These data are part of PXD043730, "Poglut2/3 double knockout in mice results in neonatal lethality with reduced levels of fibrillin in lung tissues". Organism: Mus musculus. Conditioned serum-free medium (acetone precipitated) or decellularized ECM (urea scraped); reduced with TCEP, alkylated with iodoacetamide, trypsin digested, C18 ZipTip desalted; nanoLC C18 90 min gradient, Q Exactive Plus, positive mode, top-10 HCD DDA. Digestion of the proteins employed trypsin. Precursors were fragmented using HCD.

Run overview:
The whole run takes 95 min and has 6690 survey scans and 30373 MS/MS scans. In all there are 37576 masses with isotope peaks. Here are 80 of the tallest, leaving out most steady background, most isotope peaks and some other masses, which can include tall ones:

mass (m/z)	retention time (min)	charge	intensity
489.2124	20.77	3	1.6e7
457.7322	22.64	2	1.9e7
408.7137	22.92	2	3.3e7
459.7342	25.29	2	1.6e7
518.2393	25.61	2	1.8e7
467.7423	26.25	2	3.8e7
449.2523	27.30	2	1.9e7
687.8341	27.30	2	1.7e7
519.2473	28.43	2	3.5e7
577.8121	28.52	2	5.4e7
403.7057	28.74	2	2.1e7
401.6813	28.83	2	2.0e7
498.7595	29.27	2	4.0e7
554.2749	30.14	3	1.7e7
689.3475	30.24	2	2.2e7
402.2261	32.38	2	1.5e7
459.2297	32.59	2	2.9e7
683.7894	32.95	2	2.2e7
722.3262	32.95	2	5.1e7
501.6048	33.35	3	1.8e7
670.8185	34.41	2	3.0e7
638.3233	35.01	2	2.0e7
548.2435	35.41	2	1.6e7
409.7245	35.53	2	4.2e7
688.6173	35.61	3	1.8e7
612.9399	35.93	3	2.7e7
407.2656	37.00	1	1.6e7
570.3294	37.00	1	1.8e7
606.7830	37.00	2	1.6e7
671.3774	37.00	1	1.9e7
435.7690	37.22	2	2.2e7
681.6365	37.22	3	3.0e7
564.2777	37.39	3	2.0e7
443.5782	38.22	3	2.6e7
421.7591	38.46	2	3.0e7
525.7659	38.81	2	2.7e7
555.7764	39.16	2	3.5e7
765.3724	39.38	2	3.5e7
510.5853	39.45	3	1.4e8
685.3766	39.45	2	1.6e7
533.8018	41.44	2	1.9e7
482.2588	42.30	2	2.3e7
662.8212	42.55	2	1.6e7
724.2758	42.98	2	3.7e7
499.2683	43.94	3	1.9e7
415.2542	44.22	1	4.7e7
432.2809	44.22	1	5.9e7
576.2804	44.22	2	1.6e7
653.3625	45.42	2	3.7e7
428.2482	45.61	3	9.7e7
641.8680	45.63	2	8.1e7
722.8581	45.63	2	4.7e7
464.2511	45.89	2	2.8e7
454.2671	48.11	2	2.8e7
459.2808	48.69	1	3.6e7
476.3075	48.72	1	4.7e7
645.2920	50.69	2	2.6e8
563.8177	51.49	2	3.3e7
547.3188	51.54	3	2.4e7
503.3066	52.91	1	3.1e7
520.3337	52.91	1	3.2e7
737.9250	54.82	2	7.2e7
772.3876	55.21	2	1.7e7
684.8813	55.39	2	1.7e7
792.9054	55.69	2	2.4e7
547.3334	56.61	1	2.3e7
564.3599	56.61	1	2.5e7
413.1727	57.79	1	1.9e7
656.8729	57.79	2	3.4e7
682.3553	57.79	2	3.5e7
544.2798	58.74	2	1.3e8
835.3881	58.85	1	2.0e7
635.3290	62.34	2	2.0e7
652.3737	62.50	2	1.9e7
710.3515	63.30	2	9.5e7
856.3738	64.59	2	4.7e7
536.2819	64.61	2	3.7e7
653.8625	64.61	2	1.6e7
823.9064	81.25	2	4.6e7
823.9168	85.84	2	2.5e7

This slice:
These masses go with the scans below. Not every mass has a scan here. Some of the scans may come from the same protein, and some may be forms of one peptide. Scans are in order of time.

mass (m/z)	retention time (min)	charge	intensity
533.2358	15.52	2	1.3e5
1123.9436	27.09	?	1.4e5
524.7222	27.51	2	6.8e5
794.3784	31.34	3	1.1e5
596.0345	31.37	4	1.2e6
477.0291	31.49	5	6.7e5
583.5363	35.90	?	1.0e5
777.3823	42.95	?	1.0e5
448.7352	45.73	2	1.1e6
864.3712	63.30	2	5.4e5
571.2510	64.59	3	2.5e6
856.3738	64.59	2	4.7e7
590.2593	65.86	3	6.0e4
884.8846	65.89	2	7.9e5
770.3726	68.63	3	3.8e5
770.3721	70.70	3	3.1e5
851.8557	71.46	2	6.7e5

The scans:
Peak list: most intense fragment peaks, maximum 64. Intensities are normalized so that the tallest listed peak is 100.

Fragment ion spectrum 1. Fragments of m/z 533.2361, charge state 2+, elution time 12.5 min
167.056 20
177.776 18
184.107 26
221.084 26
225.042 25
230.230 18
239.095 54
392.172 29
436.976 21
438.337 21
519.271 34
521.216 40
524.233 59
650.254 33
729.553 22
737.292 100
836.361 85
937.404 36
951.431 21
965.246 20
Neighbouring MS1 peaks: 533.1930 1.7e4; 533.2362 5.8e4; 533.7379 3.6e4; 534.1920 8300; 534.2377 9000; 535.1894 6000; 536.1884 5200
Top candidate: QTVSEEGC(+57.02)R [confident, 99%]
Protein: Gremlin-2 (Grem2, O88273)
Peak identities:
y3+: 392.17
y4+: 521.22
prec-H2O++: 524.23
y5+: 650.25
y6+: 737.29
y7+: 836.36
y8+: 937.40

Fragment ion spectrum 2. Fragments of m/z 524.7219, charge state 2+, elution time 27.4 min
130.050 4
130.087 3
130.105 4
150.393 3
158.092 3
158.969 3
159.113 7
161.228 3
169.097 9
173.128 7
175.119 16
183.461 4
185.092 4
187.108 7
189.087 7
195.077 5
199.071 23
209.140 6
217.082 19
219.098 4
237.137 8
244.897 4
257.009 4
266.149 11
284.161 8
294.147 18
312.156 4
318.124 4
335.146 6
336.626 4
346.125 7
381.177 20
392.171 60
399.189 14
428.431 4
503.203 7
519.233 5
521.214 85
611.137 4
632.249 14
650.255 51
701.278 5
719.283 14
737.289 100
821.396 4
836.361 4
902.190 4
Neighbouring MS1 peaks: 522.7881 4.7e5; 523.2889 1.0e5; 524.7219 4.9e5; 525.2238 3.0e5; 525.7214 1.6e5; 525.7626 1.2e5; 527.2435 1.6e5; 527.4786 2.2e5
Relative to scan 1, the neutral mass is about 17.03 Da lighter. Recurring here: scan 1's y3+, y4+, y5+, y6+ and y7+.
Top candidate: (-17.03)-QTVSEEGC(+57.02)R [confident, 99%]
Protein: Gremlin-2 (Grem2, O88273)
Peak identities:
y1-NH3+: 158.09
internal VS-CO: 159.11
internal VS-H2O: 169.10
y1+: 175.12
a2+: 185.09
internal VS: 187.11
internal SE-CO: 189.09
b2-H2O+: 195.08
internal SE-H2O: 199.07
internal SE: 217.08
a3+: 284.16
b3-H2O+: 294.15
b3+: 312.16
y2-NH3+: 318.12
y2+: 335.15
internal SEE: 346.13
b4-H2O+: 381.18
y3+: 392.17
b4+: 399.19
y4-H2O+: 503.20
y4+: 521.21
y5-H2O+: 632.25
y5+: 650.26
y6-H2O+: 719.28
y6+: 737.29
y7+: 836.36

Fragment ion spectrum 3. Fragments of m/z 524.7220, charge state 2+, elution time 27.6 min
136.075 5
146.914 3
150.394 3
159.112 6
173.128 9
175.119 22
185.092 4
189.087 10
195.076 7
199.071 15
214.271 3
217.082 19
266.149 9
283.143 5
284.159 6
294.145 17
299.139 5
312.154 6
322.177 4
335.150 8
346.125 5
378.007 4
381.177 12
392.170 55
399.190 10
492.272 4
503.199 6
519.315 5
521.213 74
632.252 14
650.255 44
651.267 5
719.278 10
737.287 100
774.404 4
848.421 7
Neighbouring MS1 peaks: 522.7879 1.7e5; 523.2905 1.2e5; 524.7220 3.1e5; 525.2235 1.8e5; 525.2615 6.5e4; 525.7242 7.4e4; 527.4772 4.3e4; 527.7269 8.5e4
The same precursor as scan 2 and at about the same time. Shared peaks include scan 2's b3+, b4+, y1+, y2+, y3+, y4+, y5+ and y6+.
Top candidate: (-17.03)-QTVSEEGC(+57.02)R [confident, 99%]
Protein: Gremlin-2 (Grem2, O88273)
Peak identities:
y1+: 175.12
a2+: 185.09
internal SE-CO: 189.09
b2-H2O+: 195.08
internal SE-H2O: 199.07
internal SE: 217.08
a3+: 284.16
b3-H2O+: 294.15
b3+: 312.15
y2+: 335.15
internal SEE: 346.13
b4-H2O+: 381.18
y3+: 392.17
b4+: 399.19
y4-H2O+: 503.20
y4+: 521.21
y5+: 650.26
y6-H2O+: 719.28
y6+: 737.29

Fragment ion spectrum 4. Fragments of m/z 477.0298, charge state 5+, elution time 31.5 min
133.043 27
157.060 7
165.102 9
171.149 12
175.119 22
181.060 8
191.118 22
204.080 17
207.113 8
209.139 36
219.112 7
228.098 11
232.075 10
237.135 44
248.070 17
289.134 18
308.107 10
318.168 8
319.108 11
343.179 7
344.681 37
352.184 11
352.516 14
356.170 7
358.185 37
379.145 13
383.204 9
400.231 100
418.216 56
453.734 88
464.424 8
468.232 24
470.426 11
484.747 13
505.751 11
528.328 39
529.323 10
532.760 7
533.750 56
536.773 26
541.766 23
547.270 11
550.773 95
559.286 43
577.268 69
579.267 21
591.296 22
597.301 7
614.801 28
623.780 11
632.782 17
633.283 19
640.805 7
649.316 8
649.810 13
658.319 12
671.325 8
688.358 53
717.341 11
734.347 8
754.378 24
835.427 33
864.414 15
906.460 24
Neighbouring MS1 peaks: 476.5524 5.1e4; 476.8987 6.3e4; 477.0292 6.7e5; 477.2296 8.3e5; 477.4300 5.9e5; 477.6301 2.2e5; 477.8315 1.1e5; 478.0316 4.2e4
Top candidate: HVKKEEDSFQSC(+57.02)AFC(+57.02)KPQR [confident, 99%]
Protein: Gremlin-2 (Grem2, O88273)
Peak identities:
immonium C(cam): 133.04
y1+: 175.12
internal AF-CO: 191.12
internal C(+57.02)A-CO: 204.08
a2+: 209.14
internal AF: 219.11
internal C(+57.02)A: 232.08
b2+: 237.14
internal SC(+57.02): 248.07
internal C(+57.02)K: 289.13
internal FC(+57.02): 308.11
internal SC(+57.02)A: 319.11
y5++: 344.68
y8+++: 356.17
internal C(+57.02)AF: 379.15
y3-NH3+: 383.20
y3+: 400.23
y6++: 418.22
y7++: 453.73
b8-H2O++: 468.23
y4+: 528.33
y8++: 533.75
b9-H2O++: 541.77
b9++: 550.77
y9++: 577.27
b10++: 614.80
y10-NH3++: 632.78
y10-NH3++ isotope: 633.28
b11-H2O++: 649.32
b11-NH3++: 649.81
b11++: 658.32
y5-NH3+: 671.33
y5+: 688.36
y6+: 835.43
y7+: 906.46

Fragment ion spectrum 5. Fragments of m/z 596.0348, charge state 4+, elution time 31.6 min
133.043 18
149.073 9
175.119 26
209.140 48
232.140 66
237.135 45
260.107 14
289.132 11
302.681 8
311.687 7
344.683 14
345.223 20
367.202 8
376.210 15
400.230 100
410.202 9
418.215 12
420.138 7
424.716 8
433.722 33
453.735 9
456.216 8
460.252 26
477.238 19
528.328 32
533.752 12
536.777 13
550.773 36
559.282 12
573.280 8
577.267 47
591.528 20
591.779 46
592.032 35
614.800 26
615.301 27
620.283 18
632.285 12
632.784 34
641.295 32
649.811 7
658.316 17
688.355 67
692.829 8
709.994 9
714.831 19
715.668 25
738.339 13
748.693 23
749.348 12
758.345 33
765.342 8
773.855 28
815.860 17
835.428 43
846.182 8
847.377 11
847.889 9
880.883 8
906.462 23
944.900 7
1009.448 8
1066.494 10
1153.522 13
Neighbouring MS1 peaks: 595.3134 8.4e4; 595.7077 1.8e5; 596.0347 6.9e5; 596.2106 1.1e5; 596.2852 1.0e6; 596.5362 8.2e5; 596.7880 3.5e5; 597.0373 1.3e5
Same neutral mass as scan 4, in a different charge state and at about the same time. The peaks in common include scan 4's y5+, y5++, y6+, y6++, y7+, y7++, y8++ and y9++.
Top candidate: HVKKEEDSFQSC(+57.02)AFC(+57.02)KPQR [confident, 99%]
Protein: Gremlin-2 (Grem2, O88273)
Peak identities:
immonium C(cam): 133.04
y1+: 175.12
a2+: 209.14
b2+: 237.14
internal C(+57.02)K: 289.13
b5-H2O++: 302.68
b5++: 311.69
y5++: 344.68
b6-H2O++: 367.20
b6++: 376.21
y3+: 400.23
b10+++: 410.20
y6++: 418.22
b7-H2O++: 424.72
b7++: 433.72
y7++: 453.74
b8++: 477.24
y4+: 528.33
y8++: 533.75
b9++: 550.77
y9++: 577.27
prec-H2O++++: 591.53
prec-NH3++++: 591.78
prec-NH3++++ isotope: 592.03
b10++: 614.80
b10++ isotope: 615.30
y10-H2O++: 632.29
y10-NH3++: 632.78
y10++: 641.30
b11-NH3++: 649.81
b11++: 658.32
y5+: 688.36
y11++: 714.83
y17+++: 715.67
b12++: 738.34
y18+++: 748.69
y12-H2O++: 749.35
y12++: 758.35
b13-NH3++: 765.34
b13++: 773.86
y13++: 815.86
y6+: 835.43
b14++: 847.38
y7+: 906.46
y15++: 944.90
y8+: 1066.49
y9+: 1153.52

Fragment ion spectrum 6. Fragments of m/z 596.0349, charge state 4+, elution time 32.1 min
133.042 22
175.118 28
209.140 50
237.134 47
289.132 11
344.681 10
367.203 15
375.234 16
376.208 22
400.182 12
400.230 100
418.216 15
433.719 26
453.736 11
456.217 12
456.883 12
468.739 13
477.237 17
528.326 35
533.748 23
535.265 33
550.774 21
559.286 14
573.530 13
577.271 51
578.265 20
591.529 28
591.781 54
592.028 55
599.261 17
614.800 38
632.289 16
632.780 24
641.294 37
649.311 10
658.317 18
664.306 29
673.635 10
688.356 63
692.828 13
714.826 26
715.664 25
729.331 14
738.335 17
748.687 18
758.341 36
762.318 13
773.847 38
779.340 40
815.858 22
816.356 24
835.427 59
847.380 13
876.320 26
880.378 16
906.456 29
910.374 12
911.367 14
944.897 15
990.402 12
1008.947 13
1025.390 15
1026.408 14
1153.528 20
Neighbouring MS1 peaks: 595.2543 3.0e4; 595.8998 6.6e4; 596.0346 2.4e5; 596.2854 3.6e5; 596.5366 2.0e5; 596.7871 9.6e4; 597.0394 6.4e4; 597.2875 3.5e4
The same precursor as scan 5. The peaks in common include scan 5's y9++, y10++, y11++, y12++, y13++, y15++, y17+++ and y18+++.
Top candidate: HVKKEEDSFQSC(+57.02)AFC(+57.02)KPQR [confident, 99%]
Protein: Gremlin-2 (Grem2, O88273)
Peak identities:
immonium C(cam): 133.04
y1+: 175.12
a2+: 209.14
b2+: 237.13
internal C(+57.02)K: 289.13
y5++: 344.68
b6-H2O++: 367.20
b6++: 376.21
y3+: 400.23
y6++: 418.22
b7++: 433.72
y7++: 453.74
b8++: 477.24
y4+: 528.33
y8++: 533.75
b9++: 550.77
y9++: 577.27
prec-H2O++++: 591.53
prec-NH3++++: 591.78
prec-NH3++++ isotope: 592.03
b10++: 614.80
y10-H2O++: 632.29
y10-NH3++: 632.78
y10++: 641.29
b11-H2O++: 649.31
b11++: 658.32
y5+: 688.36
y11++: 714.83
y17+++: 715.66
b12-H2O++: 729.33
b12++: 738.34
y18+++: 748.69
y12++: 758.34
b13++: 773.85
y13++: 815.86
y13++ isotope: 816.36
y6+: 835.43
b14++: 847.38
y14++: 880.38
y7+: 906.46
y15++: 944.90
y16++: 1008.95
y9+: 1153.53

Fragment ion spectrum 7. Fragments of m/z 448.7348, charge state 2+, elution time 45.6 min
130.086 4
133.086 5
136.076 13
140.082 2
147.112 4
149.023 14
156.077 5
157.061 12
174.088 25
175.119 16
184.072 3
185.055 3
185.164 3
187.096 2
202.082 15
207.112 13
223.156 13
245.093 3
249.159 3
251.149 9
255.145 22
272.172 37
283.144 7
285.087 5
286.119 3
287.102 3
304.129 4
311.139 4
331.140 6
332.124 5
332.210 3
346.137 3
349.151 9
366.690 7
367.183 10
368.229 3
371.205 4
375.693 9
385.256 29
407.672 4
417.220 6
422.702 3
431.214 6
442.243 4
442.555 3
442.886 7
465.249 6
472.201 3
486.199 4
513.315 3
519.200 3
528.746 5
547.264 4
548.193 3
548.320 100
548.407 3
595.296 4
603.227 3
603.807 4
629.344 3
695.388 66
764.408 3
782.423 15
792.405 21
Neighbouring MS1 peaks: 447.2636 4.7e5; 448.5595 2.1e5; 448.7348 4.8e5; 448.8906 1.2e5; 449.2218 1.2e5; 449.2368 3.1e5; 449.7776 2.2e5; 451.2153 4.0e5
Top candidate: NSFYIPR [confident, 99%]
Protein: Gremlin-2 (Grem2, O88273) (or a close relative)
Peak identities:
immonium Y: 136.08
a2+: 174.09
y1+: 175.12
b2-H2O+: 184.07
b2-NH3+: 185.06
b2+: 202.08
y2-NH3+: 255.15
y2+: 272.17
internal FY-CO: 283.14
internal FY: 311.14
b3-H2O+: 331.14
b3-NH3+: 332.12
b3+: 349.15
y3-NH3+: 368.23
y3+: 385.26
y4+: 548.32
y5+: 695.39
y6-H2O+: 764.41
y6+: 782.42

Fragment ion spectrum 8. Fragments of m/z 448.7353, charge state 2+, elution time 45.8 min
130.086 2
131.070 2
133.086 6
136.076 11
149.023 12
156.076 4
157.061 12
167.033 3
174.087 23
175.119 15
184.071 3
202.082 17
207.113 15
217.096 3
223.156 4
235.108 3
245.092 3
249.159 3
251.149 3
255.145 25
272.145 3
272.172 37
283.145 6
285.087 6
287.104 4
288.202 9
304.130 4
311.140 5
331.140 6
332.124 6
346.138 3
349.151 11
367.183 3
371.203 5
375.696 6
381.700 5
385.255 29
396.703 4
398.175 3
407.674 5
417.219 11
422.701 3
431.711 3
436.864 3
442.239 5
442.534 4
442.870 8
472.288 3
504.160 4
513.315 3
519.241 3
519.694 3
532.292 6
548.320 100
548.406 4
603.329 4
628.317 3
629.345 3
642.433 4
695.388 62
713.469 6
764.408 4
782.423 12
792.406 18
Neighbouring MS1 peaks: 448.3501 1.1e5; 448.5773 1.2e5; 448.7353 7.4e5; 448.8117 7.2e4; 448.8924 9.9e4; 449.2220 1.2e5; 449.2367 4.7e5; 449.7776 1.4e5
The same precursor as scan 7 and at about the same time. The peaks in common include that scan's b2+, b3+, y1+, y2+, y3+, y4+, y5+ and y6+.
Top candidate: NSFYIPR [confident, 99%]
Protein: Gremlin-2 (Grem2, O88273) (or a close relative)
Peak identities:
immonium Y: 136.08
a2+: 174.09
y1+: 175.12
b2-H2O+: 184.07
b2+: 202.08
internal SF-CO: 207.11
internal SF-H2O: 217.10
internal SF: 235.11
y2-NH3+: 255.15
y2+: 272.17
internal FY-CO: 283.15
internal FY: 311.14
b3-H2O+: 331.14
b3-NH3+: 332.12
b3+: 349.15
y3+: 385.26
y4+: 548.32
y5+: 695.39
y6-H2O+: 764.41
y6+: 782.42

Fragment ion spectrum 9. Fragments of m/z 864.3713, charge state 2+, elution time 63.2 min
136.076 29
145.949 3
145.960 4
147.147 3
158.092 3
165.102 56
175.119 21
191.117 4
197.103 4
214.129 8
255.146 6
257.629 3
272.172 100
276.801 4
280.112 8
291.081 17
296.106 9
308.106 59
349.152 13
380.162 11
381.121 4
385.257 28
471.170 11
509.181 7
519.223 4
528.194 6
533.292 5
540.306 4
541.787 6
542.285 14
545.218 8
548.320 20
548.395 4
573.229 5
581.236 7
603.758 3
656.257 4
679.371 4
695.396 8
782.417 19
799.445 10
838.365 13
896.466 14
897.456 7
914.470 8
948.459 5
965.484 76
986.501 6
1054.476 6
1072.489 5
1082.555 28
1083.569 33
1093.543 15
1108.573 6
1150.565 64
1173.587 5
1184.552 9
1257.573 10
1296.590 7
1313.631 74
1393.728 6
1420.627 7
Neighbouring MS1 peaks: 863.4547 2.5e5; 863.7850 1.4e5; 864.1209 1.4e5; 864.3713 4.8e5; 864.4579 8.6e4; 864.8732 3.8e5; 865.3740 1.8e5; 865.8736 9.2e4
Top candidate: no peptide assigned

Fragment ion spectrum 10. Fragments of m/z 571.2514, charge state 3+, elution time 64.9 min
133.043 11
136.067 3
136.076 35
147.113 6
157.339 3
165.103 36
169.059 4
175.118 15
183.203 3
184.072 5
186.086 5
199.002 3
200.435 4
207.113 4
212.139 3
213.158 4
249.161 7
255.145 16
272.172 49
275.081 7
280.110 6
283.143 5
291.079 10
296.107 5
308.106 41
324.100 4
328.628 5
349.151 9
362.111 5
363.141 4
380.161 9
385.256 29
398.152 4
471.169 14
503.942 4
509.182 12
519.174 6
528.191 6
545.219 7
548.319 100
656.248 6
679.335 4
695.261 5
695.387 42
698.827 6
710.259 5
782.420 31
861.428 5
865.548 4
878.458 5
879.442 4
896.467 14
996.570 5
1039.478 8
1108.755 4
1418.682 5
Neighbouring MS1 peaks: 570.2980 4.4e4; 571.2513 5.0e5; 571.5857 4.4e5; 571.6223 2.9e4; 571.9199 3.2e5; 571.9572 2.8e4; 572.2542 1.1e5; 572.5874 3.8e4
Against scan 8, the neutral mass is about 815.28 Da heavier. The peaks in common include scan 8's y1+, y2+, y3+, y4+, y5+ and y6+.
Top candidate: FC(+57.02)YGQC(+57.02)NSFYIPR [confident, 99%]
Protein: Gremlin-2 (Grem2, O88273) (or a close relative)
Peak identities:
immonium C(cam): 133.04
immonium Y: 136.08
y1+: 175.12
internal GQ: 186.09
y2-NH3+: 255.15
y2+: 272.17
internal C(+57.02)N: 275.08
a2+: 280.11
internal C(+57.02)Y-CO: 296.11
b2+: 308.11
internal C(+57.02)Y: 324.10
internal YGQ: 349.15
internal C(+57.02)NS: 362.11
y3+: 385.26
b3+: 471.17
internal C(+57.02)YGQ: 509.18
b4+: 528.19
y4+: 548.32
b5+: 656.25
y5+: 695.39
y6+: 782.42
y7-H2O+: 878.46
y7-NH3+: 879.44
y7+: 896.47

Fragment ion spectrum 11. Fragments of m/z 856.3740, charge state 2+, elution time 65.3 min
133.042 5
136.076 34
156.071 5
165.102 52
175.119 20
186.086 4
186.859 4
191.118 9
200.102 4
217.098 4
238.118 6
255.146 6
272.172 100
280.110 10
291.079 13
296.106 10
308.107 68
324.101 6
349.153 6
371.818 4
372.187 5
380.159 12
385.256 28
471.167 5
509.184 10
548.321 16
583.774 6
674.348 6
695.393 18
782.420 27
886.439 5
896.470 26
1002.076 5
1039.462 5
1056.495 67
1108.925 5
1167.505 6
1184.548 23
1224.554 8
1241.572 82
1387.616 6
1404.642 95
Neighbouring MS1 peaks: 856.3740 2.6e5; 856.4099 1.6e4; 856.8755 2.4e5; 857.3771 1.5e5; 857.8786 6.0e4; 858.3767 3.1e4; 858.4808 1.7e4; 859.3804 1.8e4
Same neutral mass as scan 10, at another charge and at about the same time. The peaks in common include that scan's b3+, y1+, y2+, y3+, y4+, y5+, y6+ and y7+.
Top candidate: FC(+57.02)YGQC(+57.02)NSFYIPR [confident, 99%]
Protein: Gremlin-2 (Grem2, O88273) (or a close relative)
Peak identities:
immonium C(cam): 133.04
immonium Y: 136.08
y1+: 175.12
internal GQ: 186.09
y2-NH3+: 255.15
y2+: 272.17
a2+: 280.11
internal C(+57.02)Y-CO: 296.11
b2+: 308.11
internal C(+57.02)Y: 324.10
internal YGQ: 349.15
y3+: 385.26
b3+: 471.17
internal C(+57.02)YGQ: 509.18
y4+: 548.32
y9-H2O++: 583.77
y5+: 695.39
y6+: 782.42
y7+: 896.47
y8-NH3+: 1039.46
y8+: 1056.50
y9+: 1184.55
y10-NH3+: 1224.55
y10+: 1241.57
y11-NH3+: 1387.62
y11+: 1404.64

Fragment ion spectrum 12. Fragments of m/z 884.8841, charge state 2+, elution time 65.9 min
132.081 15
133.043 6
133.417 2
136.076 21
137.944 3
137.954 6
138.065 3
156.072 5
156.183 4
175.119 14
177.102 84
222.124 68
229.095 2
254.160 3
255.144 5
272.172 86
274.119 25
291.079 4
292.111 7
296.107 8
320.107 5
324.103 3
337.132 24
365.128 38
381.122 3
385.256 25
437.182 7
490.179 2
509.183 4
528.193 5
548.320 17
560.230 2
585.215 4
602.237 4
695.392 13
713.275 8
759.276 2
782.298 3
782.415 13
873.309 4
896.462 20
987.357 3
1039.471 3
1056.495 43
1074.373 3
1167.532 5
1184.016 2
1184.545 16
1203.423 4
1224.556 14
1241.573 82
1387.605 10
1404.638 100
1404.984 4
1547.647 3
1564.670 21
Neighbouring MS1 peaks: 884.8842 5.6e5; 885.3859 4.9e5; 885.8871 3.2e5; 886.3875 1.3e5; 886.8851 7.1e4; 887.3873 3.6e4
Relative to scan 11, the neutral mass is about 57.02 Da heavier. Shared peaks include that scan's y4+, y5+, y6+, y7+, y8+, y9+, y10+ and y11+. Shifted by that mass: scan 11's b2+ to 365.13, b3+ to 528.19.
Top candidate: (+57.02)-FC(+57.02)YGQC(+57.02)NSFYIPR [probable, 85%]
Protein: Gremlin-2 (Grem2, O88273) (or a close relative)
Peak identities:
immonium C(cam): 133.04
immonium Y: 136.08
y1+: 175.12
a1+: 177.10
y2-H2O+: 254.16
y2-NH3+: 255.14
y2+: 272.17
internal C(+57.02)Y-CO: 296.11
internal C(+57.02)Y: 324.10
a2+: 337.13
b2+: 365.13
internal C(+57.02)YG: 381.12
y3+: 385.26
internal C(+57.02)YGQ: 509.18
b3+: 528.19
y4+: 548.32
b4+: 585.22
y5+: 695.39
b5+: 713.28
y6+: 782.42
b6+: 873.31
y7+: 896.46
b7+: 987.36
y8-NH3+: 1039.47
y8+: 1056.50
b8+: 1074.37
y9-NH3+: 1167.53
y9+: 1184.55
b9-H2O+: 1203.42
y10-NH3+: 1224.56
y10+: 1241.57
y11-NH3+: 1387.61
y11+: 1404.64
y12-NH3+: 1547.65
y12+: 1564.67

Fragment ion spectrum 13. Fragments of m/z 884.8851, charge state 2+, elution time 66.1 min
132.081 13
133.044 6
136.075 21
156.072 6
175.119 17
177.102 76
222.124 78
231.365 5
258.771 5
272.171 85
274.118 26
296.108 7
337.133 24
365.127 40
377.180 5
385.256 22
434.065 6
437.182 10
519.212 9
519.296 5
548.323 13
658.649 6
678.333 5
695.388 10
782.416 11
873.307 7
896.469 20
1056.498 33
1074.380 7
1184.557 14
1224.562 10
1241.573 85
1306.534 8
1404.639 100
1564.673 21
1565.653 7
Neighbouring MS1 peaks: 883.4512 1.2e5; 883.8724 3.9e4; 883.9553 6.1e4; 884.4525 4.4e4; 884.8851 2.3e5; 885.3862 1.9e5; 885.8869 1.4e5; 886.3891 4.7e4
The same precursor as scan 12 and at about the same time. Shared peaks include scan 12's y5+, y6+, y7+, y8+, y9+, y10+, y11+ and y12+.
Top candidate: (+57.02)-FC(+57.02)YGQC(+57.02)NSFYIPR [probable, 85%]
Protein: Gremlin-2 (Grem2, O88273) (or a close relative)
Peak identities:
immonium C(cam): 133.04
immonium Y: 136.08
y1+: 175.12
a1+: 177.10
y2+: 272.17
a2+: 337.13
b2+: 365.13
y3+: 385.26
y4+: 548.32
y5+: 695.39
y6+: 782.42
b6+: 873.31
y7+: 896.47
y8+: 1056.50
b8+: 1074.38
y9+: 1184.56
y10-NH3+: 1224.56
y10+: 1241.57
y11+: 1404.64
y12+: 1564.67

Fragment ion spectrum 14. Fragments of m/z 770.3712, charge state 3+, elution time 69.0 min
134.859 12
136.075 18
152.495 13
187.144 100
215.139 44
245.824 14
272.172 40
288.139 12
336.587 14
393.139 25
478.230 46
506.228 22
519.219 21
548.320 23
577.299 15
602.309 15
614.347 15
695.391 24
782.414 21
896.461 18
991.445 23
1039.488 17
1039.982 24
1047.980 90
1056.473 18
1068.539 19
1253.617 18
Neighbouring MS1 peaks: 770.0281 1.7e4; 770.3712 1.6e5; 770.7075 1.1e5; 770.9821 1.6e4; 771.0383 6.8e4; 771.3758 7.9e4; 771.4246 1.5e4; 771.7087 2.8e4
Top candidate: TIINRFC(+57.02)YGQC(+57.02)NSFYIPR [possible, 50%]; alternatively TILNRFC(+57.02)YGQC(+57.02)NSFYIPR [possible, 50%]
Mass alone cannot separate the I and L versions.
Protein: Gremlin-2 (Grem2, O88273) (or a close relative)
Peak identities, assuming the first:
immonium Y: 136.08
a2+: 187.14
b2+: 215.14
y2+: 272.17
y4+: 548.32
y5+: 695.39
y6+: 782.41
y7+: 896.46
y15++: 991.45
y16-NH3++: 1039.49
y16-NH3++ isotope: 1039.98
y16++: 1047.98
y8+: 1056.47
b8+: 1068.54
b10+: 1253.62

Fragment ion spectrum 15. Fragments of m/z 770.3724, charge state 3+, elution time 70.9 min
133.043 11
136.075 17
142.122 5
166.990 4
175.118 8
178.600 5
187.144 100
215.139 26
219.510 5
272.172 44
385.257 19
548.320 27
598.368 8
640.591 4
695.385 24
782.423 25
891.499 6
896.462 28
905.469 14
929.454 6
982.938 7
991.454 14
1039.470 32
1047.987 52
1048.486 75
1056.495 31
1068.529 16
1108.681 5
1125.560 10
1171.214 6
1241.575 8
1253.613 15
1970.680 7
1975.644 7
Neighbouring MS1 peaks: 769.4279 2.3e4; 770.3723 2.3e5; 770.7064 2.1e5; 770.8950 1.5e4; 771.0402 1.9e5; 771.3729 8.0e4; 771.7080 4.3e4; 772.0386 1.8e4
Top candidate: TIINRFC(+57.02)YGQC(+57.02)NSFYIPR [possible, 50%]; alternatively TILNRFC(+57.02)YGQC(+57.02)NSFYIPR [possible, 50%]
Mass alone cannot separate the I and L versions.
Protein: Gremlin-2 (Grem2, O88273) (or a close relative)
Peak identities, assuming the first:
immonium C(cam): 133.04
immonium Y: 136.08
y1+: 175.12
a2+: 187.14
b2+: 215.14
y2+: 272.17
y3+: 385.26
y4+: 548.32
b5+: 598.37
y5+: 695.39
y6+: 782.42
y7+: 896.46
b7+: 905.47
y15-NH3++: 982.94
y15++: 991.45
y8-NH3+: 1039.47
y16++: 1047.99
y16++ isotope: 1048.49
y8+: 1056.50
b8+: 1068.53
b9+: 1125.56
y10+: 1241.58
b10+: 1253.61

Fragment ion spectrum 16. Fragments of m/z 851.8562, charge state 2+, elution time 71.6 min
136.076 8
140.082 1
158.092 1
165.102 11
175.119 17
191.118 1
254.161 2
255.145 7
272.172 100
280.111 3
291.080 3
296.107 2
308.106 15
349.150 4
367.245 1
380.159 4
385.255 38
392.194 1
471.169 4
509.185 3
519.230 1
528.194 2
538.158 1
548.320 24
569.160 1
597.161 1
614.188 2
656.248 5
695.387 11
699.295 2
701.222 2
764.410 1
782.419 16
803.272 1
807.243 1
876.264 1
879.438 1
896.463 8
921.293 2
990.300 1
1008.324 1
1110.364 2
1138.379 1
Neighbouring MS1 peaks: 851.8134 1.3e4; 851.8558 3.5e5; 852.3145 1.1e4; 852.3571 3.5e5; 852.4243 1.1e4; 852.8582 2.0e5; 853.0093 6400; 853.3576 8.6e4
Relative to scan 10, the neutral mass is about 9.03 Da lighter. The peaks in common include scan 10's b5+, y1+, y2+, y3+, y4+, y5+, y6+ and y7+.
Top candidate: FC(+57.02)YGQC(+47.98)NSFYIPR [probable, 90%]
Protein: Gremlin-2 (Grem2, O88273) (or a close relative)
Peak identities:
immonium Y: 136.08
y1-NH3+: 158.09
y1+: 175.12
y2-H2O+: 254.16
y2-NH3+: 255.15
y2+: 272.17
a2+: 280.11
b2+: 308.11
internal YGQ: 349.15
y3-H2O+: 367.25
y3+: 385.26
b3+: 471.17
b4+: 528.19
y4+: 548.32
b5+: 656.25
y5+: 695.39
y6-H2O+: 764.41
y6+: 782.42
b6+: 807.24
y7-NH3+: 879.44
y7+: 896.46
b7+: 921.29
b8-H2O+: 990.30
b8+: 1008.32

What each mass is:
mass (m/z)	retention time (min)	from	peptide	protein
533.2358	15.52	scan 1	QTVSEEGC(+57.02)R	Grem2
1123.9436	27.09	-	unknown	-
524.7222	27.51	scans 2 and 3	(-17.03)-QTVSEEGC(+57.02)R	Grem2
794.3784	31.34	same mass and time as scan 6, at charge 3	HVKKEEDSFQSC(+57.02)AFC(+57.02)KPQR	Grem2
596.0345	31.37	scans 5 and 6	HVKKEEDSFQSC(+57.02)AFC(+57.02)KPQR	Grem2
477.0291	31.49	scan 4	HVKKEEDSFQSC(+57.02)AFC(+57.02)KPQR	Grem2
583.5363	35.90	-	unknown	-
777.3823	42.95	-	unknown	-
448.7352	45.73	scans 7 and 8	NSFYIPR	Grem2 (or a close relative)
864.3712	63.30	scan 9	unknown	-
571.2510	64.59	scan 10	FC(+57.02)YGQC(+57.02)NSFYIPR	Grem2 (or a close relative)
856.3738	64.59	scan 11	FC(+57.02)YGQC(+57.02)NSFYIPR	Grem2 (or a close relative)
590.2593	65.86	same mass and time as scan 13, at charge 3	(+57.02)-FC(+57.02)YGQC(+57.02)NSFYIPR	Grem2 (or a close relative)
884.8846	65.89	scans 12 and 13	(+57.02)-FC(+57.02)YGQC(+57.02)NSFYIPR	Grem2 (or a close relative)
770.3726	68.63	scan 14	TIINRFC(+57.02)YGQC(+57.02)NSFYIPR (I or L uncertain)	Grem2 (or a close relative)
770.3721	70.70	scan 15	TIINRFC(+57.02)YGQC(+57.02)NSFYIPR (I or L uncertain)	Grem2 (or a close relative)
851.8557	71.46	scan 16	FC(+57.02)YGQC(+47.98)NSFYIPR	Grem2 (or a close relative)

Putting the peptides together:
- Scans 1, 2, 3, 4, 5, 6, 7, 8, 10, 11, 12, 13, 14, 15 and 16: 5 peptides of Gremlin-2 (Grem2, O88273). These scans cover residues 80-88 and 91-127 of its 168 residues. 3 of the peptides could also come from a close relative.